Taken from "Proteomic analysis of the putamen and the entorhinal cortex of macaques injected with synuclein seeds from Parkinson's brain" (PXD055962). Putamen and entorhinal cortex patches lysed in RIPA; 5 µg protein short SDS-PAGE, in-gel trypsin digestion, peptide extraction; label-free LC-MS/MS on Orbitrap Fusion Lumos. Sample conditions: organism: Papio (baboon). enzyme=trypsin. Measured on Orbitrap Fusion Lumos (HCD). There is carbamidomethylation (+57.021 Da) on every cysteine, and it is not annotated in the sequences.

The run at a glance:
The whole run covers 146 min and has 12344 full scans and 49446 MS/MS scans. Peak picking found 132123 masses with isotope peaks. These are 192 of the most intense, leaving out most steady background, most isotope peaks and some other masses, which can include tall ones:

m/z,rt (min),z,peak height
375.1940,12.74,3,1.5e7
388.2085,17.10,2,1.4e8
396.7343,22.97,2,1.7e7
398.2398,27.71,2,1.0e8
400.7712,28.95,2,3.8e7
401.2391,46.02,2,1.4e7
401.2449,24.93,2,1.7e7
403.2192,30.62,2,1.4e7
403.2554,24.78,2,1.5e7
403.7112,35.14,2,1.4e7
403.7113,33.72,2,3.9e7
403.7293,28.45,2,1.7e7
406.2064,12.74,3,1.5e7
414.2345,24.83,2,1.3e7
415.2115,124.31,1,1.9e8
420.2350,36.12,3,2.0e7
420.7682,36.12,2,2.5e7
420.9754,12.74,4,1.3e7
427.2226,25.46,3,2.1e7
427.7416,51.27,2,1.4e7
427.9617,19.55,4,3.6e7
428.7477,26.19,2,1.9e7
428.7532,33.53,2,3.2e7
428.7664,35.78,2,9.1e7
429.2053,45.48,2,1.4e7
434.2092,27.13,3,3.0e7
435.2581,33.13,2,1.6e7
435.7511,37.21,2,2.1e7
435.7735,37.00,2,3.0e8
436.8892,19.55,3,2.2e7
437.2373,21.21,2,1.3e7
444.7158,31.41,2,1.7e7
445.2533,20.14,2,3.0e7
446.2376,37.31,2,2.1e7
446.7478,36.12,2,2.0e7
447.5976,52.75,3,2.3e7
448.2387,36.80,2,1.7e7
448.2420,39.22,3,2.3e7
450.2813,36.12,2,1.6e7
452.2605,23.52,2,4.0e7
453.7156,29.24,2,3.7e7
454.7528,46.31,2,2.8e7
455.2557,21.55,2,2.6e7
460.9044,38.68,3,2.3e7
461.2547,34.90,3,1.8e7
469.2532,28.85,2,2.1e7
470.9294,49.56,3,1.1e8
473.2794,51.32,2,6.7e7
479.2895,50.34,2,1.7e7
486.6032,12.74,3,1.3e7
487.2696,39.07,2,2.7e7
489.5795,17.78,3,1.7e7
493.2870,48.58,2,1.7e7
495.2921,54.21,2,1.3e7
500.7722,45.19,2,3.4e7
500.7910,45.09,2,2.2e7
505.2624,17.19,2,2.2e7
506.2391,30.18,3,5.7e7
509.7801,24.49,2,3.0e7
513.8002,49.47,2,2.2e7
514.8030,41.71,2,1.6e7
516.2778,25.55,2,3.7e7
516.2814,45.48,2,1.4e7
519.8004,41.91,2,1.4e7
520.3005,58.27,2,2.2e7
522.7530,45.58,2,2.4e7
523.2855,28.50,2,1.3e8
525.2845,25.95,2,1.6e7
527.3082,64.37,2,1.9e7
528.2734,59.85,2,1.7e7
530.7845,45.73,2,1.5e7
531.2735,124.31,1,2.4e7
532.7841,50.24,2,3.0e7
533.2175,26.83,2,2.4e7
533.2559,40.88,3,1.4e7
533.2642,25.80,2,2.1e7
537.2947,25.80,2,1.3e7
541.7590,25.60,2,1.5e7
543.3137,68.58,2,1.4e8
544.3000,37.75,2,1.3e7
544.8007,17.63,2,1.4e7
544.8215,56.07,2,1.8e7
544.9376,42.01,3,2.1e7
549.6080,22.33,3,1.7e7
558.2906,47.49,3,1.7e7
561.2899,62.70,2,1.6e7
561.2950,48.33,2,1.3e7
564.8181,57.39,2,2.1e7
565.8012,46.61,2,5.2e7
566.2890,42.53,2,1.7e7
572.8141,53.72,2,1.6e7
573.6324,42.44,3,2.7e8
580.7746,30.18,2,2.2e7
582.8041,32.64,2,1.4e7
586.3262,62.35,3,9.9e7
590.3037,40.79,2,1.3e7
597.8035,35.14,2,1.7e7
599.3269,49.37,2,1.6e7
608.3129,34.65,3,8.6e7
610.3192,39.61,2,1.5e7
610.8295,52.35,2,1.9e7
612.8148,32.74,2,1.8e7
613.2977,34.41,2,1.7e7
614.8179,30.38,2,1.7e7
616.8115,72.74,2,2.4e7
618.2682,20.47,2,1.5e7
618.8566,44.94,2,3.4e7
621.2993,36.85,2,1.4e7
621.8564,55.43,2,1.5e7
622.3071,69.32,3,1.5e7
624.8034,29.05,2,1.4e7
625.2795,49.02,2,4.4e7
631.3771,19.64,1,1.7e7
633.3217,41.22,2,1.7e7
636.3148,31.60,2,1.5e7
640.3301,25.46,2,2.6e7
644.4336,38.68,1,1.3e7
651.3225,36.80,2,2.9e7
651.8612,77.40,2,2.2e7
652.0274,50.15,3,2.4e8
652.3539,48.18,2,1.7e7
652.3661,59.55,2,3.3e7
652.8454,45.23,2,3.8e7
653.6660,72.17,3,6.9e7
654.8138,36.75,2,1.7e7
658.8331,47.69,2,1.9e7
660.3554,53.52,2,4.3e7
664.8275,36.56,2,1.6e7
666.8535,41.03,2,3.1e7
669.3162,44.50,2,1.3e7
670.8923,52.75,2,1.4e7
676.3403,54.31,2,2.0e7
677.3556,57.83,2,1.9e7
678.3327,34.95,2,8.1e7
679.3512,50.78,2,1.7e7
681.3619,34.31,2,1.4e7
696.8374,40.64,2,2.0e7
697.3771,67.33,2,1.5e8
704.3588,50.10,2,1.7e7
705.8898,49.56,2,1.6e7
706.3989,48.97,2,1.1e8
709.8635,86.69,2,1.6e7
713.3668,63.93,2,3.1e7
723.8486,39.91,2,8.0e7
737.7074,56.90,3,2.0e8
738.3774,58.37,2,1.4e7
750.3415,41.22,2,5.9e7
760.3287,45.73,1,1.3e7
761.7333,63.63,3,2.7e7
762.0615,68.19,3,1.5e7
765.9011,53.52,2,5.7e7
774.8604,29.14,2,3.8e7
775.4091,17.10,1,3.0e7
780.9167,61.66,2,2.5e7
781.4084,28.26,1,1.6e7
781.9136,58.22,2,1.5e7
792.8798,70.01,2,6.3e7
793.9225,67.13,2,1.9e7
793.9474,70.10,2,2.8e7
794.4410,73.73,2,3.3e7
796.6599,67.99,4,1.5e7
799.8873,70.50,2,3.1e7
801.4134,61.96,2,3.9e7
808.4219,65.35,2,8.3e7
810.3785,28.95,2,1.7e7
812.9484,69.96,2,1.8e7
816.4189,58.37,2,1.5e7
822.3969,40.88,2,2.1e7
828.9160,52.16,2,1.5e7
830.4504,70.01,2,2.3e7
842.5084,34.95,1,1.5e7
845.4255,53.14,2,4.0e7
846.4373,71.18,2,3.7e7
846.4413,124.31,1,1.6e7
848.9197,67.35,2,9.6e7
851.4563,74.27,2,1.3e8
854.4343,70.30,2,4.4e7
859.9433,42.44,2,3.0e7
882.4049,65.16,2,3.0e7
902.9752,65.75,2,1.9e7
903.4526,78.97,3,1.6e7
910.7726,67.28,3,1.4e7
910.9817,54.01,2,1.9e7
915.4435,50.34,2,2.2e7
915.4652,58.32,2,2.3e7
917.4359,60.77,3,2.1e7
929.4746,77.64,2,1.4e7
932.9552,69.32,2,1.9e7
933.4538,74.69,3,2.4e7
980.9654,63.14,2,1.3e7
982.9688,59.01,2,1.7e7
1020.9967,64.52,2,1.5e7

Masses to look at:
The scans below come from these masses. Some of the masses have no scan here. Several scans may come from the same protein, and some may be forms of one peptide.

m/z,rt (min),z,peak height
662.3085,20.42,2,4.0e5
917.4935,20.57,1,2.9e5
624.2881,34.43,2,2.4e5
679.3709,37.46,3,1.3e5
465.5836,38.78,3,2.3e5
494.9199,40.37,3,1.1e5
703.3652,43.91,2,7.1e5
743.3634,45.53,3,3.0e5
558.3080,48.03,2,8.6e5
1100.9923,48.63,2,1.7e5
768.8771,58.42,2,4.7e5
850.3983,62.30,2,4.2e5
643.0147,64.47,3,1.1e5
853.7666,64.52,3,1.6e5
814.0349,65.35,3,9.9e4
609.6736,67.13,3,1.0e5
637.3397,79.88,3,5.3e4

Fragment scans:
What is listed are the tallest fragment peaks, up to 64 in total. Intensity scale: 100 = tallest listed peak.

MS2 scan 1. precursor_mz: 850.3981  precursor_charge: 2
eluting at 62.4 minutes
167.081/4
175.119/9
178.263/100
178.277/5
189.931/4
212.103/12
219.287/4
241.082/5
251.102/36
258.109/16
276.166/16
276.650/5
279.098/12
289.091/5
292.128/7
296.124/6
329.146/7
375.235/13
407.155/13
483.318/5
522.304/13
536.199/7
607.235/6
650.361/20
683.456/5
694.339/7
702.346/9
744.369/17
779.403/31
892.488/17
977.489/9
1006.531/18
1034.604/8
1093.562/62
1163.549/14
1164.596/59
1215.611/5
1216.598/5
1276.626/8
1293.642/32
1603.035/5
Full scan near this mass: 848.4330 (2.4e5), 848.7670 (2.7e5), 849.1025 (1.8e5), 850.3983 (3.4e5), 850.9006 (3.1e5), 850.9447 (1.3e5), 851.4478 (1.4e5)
What each peak is:
mz,ion
175.119,y1
276.166,y2
375.235,y3
522.304,y4
650.361,y5
779.403,y6
892.488,y7
1006.531,y8
1093.562,y9
1164.596,y10
1293.642,y11
279.098,b2
407.155,b3
536.199,b4
607.235,b5
1276.626,y11-NH3
702.346,y12-H2O++
251.102,a2
258.109,int(QE)
292.128,int(YQ)
329.146,int(QEA)
ID: DYQEASNLEQFVTR
Certainty: secure, 99%
Competing matches: none
Source protein: N-terminal EF-hand calcium-binding protein 1 (NECAB1, A0A096N1L9, Papio anubis)

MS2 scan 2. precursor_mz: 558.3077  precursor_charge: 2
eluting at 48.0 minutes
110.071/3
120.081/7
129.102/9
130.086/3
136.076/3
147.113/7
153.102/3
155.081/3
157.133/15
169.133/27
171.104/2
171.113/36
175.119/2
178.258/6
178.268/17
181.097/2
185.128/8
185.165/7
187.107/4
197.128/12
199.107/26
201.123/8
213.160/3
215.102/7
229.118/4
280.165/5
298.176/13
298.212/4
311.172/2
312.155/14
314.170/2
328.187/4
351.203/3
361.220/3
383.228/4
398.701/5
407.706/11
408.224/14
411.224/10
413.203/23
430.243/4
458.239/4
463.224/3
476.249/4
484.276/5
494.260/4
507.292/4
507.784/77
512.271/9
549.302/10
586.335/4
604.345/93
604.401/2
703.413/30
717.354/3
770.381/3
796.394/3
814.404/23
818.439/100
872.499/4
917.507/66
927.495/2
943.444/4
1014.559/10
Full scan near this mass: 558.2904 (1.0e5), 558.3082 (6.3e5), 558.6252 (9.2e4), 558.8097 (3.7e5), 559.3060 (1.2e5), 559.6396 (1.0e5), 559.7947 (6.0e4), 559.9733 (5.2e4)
What each peak is:
mz,ion
147.113,y1
351.203,y3
408.224,y4
507.292,y5
604.345,y6
703.413,y7
818.439,y8
917.507,y9
1014.559,y10
507.784,y10++
199.107,b2
298.176,b3
413.203,b4
512.271,b5
129.102,y1-H2O
130.086,y1-NH3
181.097,b2-H2O
280.165,b3-H2O
494.260,b5-H2O
171.113,a2
484.276,a5
549.302,parent-H2O++
169.133,int(PV-CO)
187.107,int(VD-CO)
197.128,int(PV)
215.102,int(VD)
311.172,int(PVGG)
312.155,int(PVD)
314.170,int(VDV)
411.224,int(PVDV)
458.239,int(PVGGF)
120.081,imm(F)
ID: TPVDVPVGGFK
Certainty: secure, 99%
Competing matches: none
Source protein: Plectin (PLEC, A0A8I5N612, Papio anubis)

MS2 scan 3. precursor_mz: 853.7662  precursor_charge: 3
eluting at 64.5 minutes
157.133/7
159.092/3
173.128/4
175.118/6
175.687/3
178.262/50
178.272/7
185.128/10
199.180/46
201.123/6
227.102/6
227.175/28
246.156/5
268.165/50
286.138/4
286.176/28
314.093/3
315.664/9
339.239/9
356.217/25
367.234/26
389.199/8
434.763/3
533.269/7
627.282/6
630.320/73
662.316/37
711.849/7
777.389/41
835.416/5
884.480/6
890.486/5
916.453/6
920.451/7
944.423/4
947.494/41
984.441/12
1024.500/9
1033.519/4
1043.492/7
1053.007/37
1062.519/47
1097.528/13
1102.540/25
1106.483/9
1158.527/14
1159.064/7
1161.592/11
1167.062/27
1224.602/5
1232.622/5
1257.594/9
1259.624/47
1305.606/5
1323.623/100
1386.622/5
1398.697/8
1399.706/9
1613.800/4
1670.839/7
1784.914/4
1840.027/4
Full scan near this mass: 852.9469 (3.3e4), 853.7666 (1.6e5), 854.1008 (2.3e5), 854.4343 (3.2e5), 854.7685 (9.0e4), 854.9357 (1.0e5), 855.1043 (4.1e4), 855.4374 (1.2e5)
What each peak is:
mz,ion
175.118,y1
246.156,y2
533.269,y5
630.320,y6
315.664,y6++
777.389,y7
389.199,y7++
947.494,y9
1062.519,y10
1161.592,y11
1232.622,y12
916.453,y17++
1024.500,y19++
1053.007,y20++
1102.540,y21++
1167.062,y22++
227.175,b2
356.217,b3
884.480,b8
1398.697,b13
835.416,b16++
199.180,a2
286.138,int(EVG)
1399.706,b13 iso1
ID: LLEVGSERPVSCAVDGLFPASEAR
Certainty: favoured, 75%
Competing matches: none

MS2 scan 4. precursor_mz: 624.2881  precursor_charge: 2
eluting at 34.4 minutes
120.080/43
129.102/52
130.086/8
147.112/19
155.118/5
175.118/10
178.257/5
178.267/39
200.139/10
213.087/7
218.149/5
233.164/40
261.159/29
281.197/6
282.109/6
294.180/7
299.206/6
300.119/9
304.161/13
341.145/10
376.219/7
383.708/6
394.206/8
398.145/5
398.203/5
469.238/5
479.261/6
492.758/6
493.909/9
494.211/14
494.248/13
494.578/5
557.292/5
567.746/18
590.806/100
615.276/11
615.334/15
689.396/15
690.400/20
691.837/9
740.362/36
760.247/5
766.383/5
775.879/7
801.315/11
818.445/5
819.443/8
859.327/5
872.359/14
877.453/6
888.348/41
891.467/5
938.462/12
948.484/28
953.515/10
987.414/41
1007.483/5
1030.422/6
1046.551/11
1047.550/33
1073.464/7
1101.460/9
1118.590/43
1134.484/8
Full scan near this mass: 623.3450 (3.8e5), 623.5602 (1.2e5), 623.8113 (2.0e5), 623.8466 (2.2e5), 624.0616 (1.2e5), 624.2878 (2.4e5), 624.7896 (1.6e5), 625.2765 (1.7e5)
What each peak is:
mz,ion
147.112,y1
218.149,y2
376.219,y4
801.315,y8
888.348,y9
987.414,y10
494.211,y10++
1134.484,y11
567.746,y11++
261.159,b2
872.359,b8
1030.422,b10
1101.460,b11
129.102,y1-H2O
130.086,y1-NH3
200.139,y2-H2O
233.164,a2
1073.464,a11
615.276,parent-H2O++
120.080,imm(F)
ID: LFVSGACDASAK and a sodium ion in place of a proton (+21.982 Da), position not fixed by the fragments
Certainty: probable, 90%
Competing matches: none
Source protein: G protein subunit beta 1 (GNB1, A0A096N6G8, Papio anubis)

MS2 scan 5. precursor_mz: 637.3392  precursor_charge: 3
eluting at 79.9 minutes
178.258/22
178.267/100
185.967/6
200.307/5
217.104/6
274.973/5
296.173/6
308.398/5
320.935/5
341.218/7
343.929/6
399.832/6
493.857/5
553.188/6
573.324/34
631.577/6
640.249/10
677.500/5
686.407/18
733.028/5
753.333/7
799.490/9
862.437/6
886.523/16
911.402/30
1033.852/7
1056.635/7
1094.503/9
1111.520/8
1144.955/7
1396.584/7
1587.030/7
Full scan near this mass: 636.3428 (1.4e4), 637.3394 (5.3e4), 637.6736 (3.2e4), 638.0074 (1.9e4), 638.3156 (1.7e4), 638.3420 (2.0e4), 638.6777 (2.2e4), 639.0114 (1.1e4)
What each peak is:
mz,ion
573.324,y5
686.407,y6
799.490,y7
886.523,y8
1056.635,y10
640.249,b5
753.333,b6
911.402,b8
1111.520,b10
ID: CRPDQ[Ammonia-loss]LTGLSLLPLSEK
Certainty: favoured, 70%
Competing matches: none
Source protein: Plectin (PLEC, A0A8I5N612, Papio anubis), if the peptide is right

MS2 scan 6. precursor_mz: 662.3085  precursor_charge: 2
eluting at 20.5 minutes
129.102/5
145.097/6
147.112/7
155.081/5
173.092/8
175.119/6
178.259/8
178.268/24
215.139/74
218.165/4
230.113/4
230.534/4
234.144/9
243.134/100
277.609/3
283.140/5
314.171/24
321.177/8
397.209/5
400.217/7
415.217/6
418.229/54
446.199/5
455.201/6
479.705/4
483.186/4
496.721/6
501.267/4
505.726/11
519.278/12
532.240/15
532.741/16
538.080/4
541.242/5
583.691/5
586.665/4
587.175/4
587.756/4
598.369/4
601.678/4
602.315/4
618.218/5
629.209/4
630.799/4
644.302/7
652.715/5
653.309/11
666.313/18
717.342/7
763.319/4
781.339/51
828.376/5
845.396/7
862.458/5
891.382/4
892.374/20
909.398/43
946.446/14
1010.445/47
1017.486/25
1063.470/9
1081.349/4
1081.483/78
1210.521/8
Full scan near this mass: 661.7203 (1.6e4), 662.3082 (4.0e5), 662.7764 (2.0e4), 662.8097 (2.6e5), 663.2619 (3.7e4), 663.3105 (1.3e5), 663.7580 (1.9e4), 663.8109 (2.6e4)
What each peak is:
mz,ion
147.112,y1
234.144,y2
321.177,y3
418.229,y4
519.278,y5
666.313,y6
781.339,y7
909.398,y8
455.201,y8++
1010.445,y9
505.726,y9++
1081.483,y10
541.242,y10++
1210.521,y11
243.134,b2
314.171,b3
415.217,b4
129.102,y1-H2O
400.217,y4-H2O
501.267,y5-H2O
602.315,y6-CH4SO
717.342,y7-CH4SO
845.396,y8-CH4SO
891.382,y8-H2O
892.374,y8-NH3
446.199,y8-H2O++
946.446,y9-CH4SO
496.721,y9-H2O++
1017.486,y10-CH4SO
1063.470,y10-H2O
532.240,y10-H2O++
397.209,b4-H2O
215.139,a2
653.309,parent-H2O++
145.097,int(AT-CO)
155.081,int(AT-H2O)
173.092,int(AT)
230.113,int(TQ)
532.741,y10-H2O++ iso1
ID: LEATQDM[Oxidation]TPSSK
Certainty: secure, 99%
Competing matches: none
Source protein: Microtubule-associated protein (MAP2, A0A8I5NUT6, Papio anubis)

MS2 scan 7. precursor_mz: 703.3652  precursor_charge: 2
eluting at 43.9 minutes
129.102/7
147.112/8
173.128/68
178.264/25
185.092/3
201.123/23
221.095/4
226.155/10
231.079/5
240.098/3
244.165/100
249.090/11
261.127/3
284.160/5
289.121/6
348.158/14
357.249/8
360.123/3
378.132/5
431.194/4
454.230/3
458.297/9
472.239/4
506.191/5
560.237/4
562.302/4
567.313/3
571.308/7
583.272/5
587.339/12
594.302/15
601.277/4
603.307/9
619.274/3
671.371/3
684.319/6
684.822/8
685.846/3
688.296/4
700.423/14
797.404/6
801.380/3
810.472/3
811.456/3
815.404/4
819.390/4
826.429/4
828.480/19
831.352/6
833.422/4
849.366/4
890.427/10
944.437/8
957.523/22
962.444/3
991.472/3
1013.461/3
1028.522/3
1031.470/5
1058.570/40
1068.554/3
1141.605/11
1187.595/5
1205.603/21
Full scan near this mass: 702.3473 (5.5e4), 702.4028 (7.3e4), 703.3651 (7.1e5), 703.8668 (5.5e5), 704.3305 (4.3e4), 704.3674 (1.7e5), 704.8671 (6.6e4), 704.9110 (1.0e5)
What each peak is:
mz,ion
147.112,y1
244.165,y2
357.249,y3
458.297,y4
587.339,y5
700.423,y6
828.480,y7
957.523,y8
1058.570,y9
1205.603,y10
603.307,y10++
201.123,b2
348.158,b3
819.390,b7
129.102,y1-H2O
226.155,y2-H2O
810.472,y7-H2O
811.456,y7-NH3
1141.605,y10-CH4SO
1187.595,y10-H2O
571.308,y10-CH4SO++
594.302,y10-H2O++
284.160,b3-CH4SO
431.194,b4-H2O
560.237,b5-H2O
688.296,b6-H2O
801.380,b7-H2O
1031.470,b9-H2O
173.128,a2
221.095,int(M[Oxidation]T-CO)
231.079,int(M[Oxidation]T-H2O)
249.090,int(M[Oxidation]T)
261.127,int(IM[Oxidation])
360.123,int(M[Oxidation]TE-H2O)
378.132,int(M[Oxidation]TE)
472.239,int(TEQL)
506.191,int(M[Oxidation]TEQ)
ID: SIM[Oxidation]TEQLETIPK
Certainty: secure, 99%
Competing matches: none
Source protein: Microtubule-associated protein (MAP2, A0A8I5NUT6, Papio anubis)

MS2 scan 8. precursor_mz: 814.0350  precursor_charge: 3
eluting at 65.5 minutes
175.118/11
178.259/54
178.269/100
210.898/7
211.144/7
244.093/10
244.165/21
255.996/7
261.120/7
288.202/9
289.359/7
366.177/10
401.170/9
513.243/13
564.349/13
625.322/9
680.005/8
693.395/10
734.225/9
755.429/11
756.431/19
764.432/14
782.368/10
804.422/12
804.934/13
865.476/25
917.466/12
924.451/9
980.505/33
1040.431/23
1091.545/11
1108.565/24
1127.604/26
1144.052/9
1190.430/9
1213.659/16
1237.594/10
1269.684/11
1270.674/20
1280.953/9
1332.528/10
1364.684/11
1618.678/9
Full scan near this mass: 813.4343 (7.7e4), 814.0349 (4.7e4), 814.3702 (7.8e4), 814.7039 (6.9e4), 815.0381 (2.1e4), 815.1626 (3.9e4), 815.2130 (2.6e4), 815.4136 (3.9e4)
What each peak is:
mz,ion
175.118,y1
288.202,y2
564.349,y4
693.395,y5
764.432,y6
865.476,y7
980.505,y8
1108.565,y9
1237.594,y10
366.177,b3
513.243,b4
1040.431,b9
1332.528,b11
1091.545,y9-NH3
ID: IDHFPEDADYEQDTAEYLLR
Certainty: secure, 99%
Competing matches: none
Source protein: Voltage-dependent calcium channel gamma-3 subunit (CACNG3, A0A2I3M816, Papio anubis)

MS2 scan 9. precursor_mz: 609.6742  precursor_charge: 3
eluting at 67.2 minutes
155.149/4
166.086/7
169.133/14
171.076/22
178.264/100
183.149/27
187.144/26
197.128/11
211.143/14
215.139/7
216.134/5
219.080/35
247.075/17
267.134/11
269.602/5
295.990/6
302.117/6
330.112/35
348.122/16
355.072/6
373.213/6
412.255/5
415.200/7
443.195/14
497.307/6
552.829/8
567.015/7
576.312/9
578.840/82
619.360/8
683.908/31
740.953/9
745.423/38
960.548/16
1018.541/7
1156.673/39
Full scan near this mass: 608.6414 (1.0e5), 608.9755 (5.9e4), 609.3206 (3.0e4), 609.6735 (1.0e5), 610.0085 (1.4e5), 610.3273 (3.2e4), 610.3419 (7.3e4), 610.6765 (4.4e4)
What each peak is:
mz,ion
745.423,y7
373.213,y7++
960.548,y9
1156.673,y11
578.840,y11++
683.908,y13++
247.075,b2
348.122,b3
330.112,b3-H2O
443.195,b4-H2O
219.080,a2
169.133,int(PV-CO)
183.149,int(IP-CO)
187.144,int(TI-CO)
197.128,int(PV)
211.143,int(IP)
215.139,int(TI)
216.134,int(SK)
412.255,int(PVSK)
ID: DMTIPIPVSKPPVFTGK
Certainty: probable, 90%
Competing matches: none
Source protein: Dihydrolipoamide acetyltransferase component of pyruvate dehydrogenase complex (DBT, A0A096N5K3, Papio anubis)

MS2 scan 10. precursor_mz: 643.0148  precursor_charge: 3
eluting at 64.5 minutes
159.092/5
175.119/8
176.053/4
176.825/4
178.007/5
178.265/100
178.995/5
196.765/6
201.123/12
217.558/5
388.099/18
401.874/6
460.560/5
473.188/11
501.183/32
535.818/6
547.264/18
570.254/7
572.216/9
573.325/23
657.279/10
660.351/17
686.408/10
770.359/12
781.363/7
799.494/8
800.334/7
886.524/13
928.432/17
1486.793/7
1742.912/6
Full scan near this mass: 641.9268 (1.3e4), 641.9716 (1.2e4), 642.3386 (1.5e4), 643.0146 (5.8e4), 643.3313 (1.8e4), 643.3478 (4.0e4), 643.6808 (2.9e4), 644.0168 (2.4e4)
What each peak is:
mz,ion
573.325,y5
686.408,y6
799.494,y7
886.524,y8
657.279,b5
770.359,b6
928.432,b8
ID: CRPDQLTGLSLLPLSEK
Certainty: probable, 90%
Competing matches: none
Source protein: Plectin (PLEC, A0A8I5N612, Papio anubis)

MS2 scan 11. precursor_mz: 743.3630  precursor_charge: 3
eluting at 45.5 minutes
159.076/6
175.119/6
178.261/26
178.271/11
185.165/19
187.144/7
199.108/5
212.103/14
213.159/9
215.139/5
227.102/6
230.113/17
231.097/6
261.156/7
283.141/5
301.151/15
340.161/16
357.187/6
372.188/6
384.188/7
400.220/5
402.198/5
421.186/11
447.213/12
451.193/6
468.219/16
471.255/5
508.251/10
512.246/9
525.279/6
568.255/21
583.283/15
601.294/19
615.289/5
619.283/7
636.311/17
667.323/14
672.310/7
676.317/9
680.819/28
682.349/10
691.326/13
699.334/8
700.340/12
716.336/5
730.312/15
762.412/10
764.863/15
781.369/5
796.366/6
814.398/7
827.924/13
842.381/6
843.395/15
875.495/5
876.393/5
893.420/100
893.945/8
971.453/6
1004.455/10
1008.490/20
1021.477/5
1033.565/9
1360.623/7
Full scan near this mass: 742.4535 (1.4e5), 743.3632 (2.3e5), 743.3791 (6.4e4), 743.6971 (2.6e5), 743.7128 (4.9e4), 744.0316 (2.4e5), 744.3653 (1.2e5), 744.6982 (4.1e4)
What each peak is:
mz,ion
261.156,y2
421.186,y3
568.255,y4
667.323,y5
796.366,y6
893.420,y7
447.213,y7++
1021.477,y8
1360.623,y11
680.819,y11++
716.336,y12++
764.863,y13++
814.398,y14++
159.076,b2
230.113,b3
301.151,b4
402.198,b5
601.294,b7
876.393,y7-NH3
1004.455,y8-NH3
672.310,y11-NH3++
212.103,b3-H2O
283.141,b4-H2O
384.188,b5-H2O
512.246,b6-H2O
583.283,b7-H2O
682.349,b8-H2O
199.108,int(PE-CO)
227.102,int(PE)
340.161,int(PNQ)
372.188,int(AATQ)
400.220,int(TQAV)
468.219,int(PNQQ)
508.251,int(PAPNQ)
636.311,int(PAPNQQ)
ID: SAAATQAVPAPNQQPEVFCNK
Certainty: secure, 99%
Competing matches: none
Source protein: aldehyde dehydrogenase (NAD(+)) (ALDH2, A0A096N8X2, Papio anubis)

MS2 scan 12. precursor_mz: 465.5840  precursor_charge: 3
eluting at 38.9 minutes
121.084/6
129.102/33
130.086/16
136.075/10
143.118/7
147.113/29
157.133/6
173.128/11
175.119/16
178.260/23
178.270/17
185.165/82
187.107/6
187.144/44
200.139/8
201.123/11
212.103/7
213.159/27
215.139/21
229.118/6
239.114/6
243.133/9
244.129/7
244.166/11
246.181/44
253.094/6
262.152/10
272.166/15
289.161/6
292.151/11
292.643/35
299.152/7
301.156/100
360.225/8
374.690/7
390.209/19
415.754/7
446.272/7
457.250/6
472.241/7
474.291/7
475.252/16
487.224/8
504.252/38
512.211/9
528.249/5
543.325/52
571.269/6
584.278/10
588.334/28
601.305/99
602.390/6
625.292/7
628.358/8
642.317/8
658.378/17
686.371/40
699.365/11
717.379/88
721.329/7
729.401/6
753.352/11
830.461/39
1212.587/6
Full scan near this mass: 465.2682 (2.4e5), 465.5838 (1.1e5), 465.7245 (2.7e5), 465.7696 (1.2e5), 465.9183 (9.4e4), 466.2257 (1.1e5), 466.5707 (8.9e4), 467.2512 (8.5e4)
What each peak is:
mz,ion
175.119,y1
446.272,y4
543.325,y5
272.166,y5++
512.211,b5
625.292,b6
753.352,b7
ID: ASHSELQVPTLGR
Certainty: probable, 90%
Competing matches: none
Source protein: Protein VAC14 homolog (VAC14, A0A2I3MIB6, Papio anubis)

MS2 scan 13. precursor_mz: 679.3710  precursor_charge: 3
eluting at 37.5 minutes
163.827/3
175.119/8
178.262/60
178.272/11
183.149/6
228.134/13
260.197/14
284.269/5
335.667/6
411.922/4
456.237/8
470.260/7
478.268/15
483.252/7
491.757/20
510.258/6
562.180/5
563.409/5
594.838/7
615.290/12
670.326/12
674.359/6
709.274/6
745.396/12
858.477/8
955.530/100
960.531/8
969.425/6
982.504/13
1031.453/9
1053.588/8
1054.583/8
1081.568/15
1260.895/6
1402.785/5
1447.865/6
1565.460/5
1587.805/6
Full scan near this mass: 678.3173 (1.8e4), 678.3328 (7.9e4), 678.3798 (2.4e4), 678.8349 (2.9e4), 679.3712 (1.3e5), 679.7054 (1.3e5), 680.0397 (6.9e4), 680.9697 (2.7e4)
What each peak is:
mz,ion
175.119,y1
674.359,y6
745.396,y7
858.477,y8
955.530,y9
478.268,y9++
670.326,b5
335.667,b5++
456.237,b7++
982.504,b8
491.757,b8++
1081.568,b9
483.252,int(PLANS)
ID: QRQEQIQAVPLANSQAVR
Certainty: probable, 90%
Competing matches: none
Source protein: Plectin (PLEC, A0A8I5N612, Papio anubis)

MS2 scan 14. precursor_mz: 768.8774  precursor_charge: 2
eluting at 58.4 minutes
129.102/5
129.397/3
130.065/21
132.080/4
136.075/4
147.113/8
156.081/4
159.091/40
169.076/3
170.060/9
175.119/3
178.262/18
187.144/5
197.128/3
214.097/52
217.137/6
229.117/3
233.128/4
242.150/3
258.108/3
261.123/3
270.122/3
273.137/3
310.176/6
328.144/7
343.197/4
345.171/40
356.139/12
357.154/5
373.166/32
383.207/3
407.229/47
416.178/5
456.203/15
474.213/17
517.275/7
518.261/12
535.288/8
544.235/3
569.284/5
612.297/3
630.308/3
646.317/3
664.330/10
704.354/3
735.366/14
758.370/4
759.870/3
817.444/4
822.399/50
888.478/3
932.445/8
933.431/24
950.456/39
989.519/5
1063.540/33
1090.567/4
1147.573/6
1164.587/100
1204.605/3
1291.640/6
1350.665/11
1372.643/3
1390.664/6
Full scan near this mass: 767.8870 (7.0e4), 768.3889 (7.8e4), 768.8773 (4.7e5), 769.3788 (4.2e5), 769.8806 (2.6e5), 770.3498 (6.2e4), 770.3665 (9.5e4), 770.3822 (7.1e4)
What each peak is:
mz,ion
147.113,y1
310.176,y2
407.229,y3
535.288,y4
664.330,y5
735.366,y6
822.399,y7
950.456,y8
1063.540,y9
1164.587,y10
1350.665,y11
373.166,b2
474.213,b3
129.102,y1-H2O
517.275,y4-H2O
518.261,y4-NH3
646.317,y5-H2O
932.445,y8-H2O
933.431,y8-NH3
456.203,b3-H2O
569.284,b4-H2O
345.171,a2
759.870,parent-H2O++
233.128,int(PY-CO)
242.150,int(IQ)
258.108,int(EQ)
261.123,int(PY)
343.197,int(TIQ)
416.178,int(QSAE)
136.075,imm(Y)
159.091,imm(W)
ID: WWTIQSAEQPYK
Certainty: secure, 99%
Competing matches: none
Source protein: NADH dehydrogenase [ubiquinone] iron-sulfur protein 5 (A0A2I3LHV3, Papio anubis)

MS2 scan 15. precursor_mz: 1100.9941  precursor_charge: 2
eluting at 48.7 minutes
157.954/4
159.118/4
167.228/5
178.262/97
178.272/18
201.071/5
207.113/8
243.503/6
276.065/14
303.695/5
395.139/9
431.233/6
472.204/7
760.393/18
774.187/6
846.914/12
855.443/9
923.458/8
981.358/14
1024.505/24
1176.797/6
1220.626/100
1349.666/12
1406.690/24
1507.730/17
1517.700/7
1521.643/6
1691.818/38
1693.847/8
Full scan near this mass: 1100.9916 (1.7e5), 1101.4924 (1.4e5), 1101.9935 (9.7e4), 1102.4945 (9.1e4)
What each peak is:
mz,ion
431.233,y3
760.393,y6
923.458,y7
1024.505,y8
1220.626,y10
1349.666,y11
1406.690,y12
1507.730,y13
1691.818,y15
395.139,b3
981.358,b9
207.113,a2
276.065,int(CD)
472.204,int(PSTGE)
ID: AYCDPSTGEPVTYSELQQR
Certainty: secure, 99%
Competing matches: none
Source protein: Plectin (PLEC, A0A8I5N612, Papio anubis)

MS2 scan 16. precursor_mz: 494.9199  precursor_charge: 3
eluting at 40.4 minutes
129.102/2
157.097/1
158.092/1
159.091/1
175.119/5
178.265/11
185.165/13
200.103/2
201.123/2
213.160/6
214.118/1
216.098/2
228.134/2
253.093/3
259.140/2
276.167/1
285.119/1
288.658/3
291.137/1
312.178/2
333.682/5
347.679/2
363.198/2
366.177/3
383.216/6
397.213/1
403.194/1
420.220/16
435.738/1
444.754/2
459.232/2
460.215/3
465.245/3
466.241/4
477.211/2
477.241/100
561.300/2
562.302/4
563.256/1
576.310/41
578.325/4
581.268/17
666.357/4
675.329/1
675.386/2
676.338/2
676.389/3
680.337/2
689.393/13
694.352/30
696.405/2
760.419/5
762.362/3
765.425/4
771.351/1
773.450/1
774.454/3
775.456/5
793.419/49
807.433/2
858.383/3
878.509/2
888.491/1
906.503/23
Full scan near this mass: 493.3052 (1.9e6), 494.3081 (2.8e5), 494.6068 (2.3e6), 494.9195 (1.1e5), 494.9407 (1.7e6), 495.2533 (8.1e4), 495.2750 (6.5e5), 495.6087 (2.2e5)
What each peak is:
mz,ion
175.119,y1
312.178,y2
771.351,y6
858.383,y7
200.103,b2
158.092,y1-NH3
159.091,imm(W)
ID: AQIVNVSWSADHR
Certainty: probable, 85%
Competing matches: none
Source protein: Dihydrolipoamide acetyltransferase component of pyruvate dehydrogenase complex (DBT, A0A096N5K3, Papio anubis)

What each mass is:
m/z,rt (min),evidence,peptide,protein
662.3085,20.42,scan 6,LEATQDM[Oxidation]TPSSK,MAP2
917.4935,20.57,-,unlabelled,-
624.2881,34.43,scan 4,LFVSGACDASAK with a sodium ion in place of a proton (+21.982 Da); the site is not settled,GNB1
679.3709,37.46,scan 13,QRQEQIQAVPLANSQAVR,PLEC
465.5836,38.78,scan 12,ASHSELQVPTLGR,VAC14
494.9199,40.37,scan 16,AQIVNVSWSADHR,DBT
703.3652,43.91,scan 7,SIM[Oxidation]TEQLETIPK,MAP2
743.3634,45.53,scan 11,SAAATQAVPAPNQQPEVFCNK,ALDH2
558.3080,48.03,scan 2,TPVDVPVGGFK,PLEC
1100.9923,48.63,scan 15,AYCDPSTGEPVTYSELQQR,PLEC
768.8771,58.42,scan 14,WWTIQSAEQPYK,NADH dehydrogenase [ubiquinone] iron-sulfur protein 5 (A0A2I3LHV3)
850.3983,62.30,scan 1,DYQEASNLEQFVTR,NECAB1
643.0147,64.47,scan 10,CRPDQLTGLSLLPLSEK,PLEC
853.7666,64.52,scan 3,LLEVGSERPVSCAVDGLFPASEAR (uncertain),-
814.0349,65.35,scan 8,IDHFPEDADYEQDTAEYLLR,CACNG3
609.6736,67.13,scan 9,DMTIPIPVSKPPVFTGK,DBT
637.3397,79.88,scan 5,CRPDQ[Ammonia-loss]LTGLSLLPLSEK (uncertain),"PLEC, if the peptide is right"

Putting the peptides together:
- Scans 2, 10, 13 and 15: 4 peptides of Plectin (PLEC, A0A8I5N612, Papio anubis). These scans cover residues 1347-1364, 3299-3334 and 3356-3366 of its 4666 residues. Scan 5 may belong here too.
- Scans 6 and 7: 2 peptides of Microtubule-associated protein (MAP2, A0A8I5NUT6, Papio anubis). These scans cover residues 1154-1165 and 1480-1491 of its 1994 residues.
- Scans 9 and 16: 2 peptides of Dihydrolipoamide acetyltransferase component of pyruvate dehydrogenase complex (DBT, A0A096N5K3, Papio anubis). These scans cover residues 279-295 and 486-498 of its 527 residues.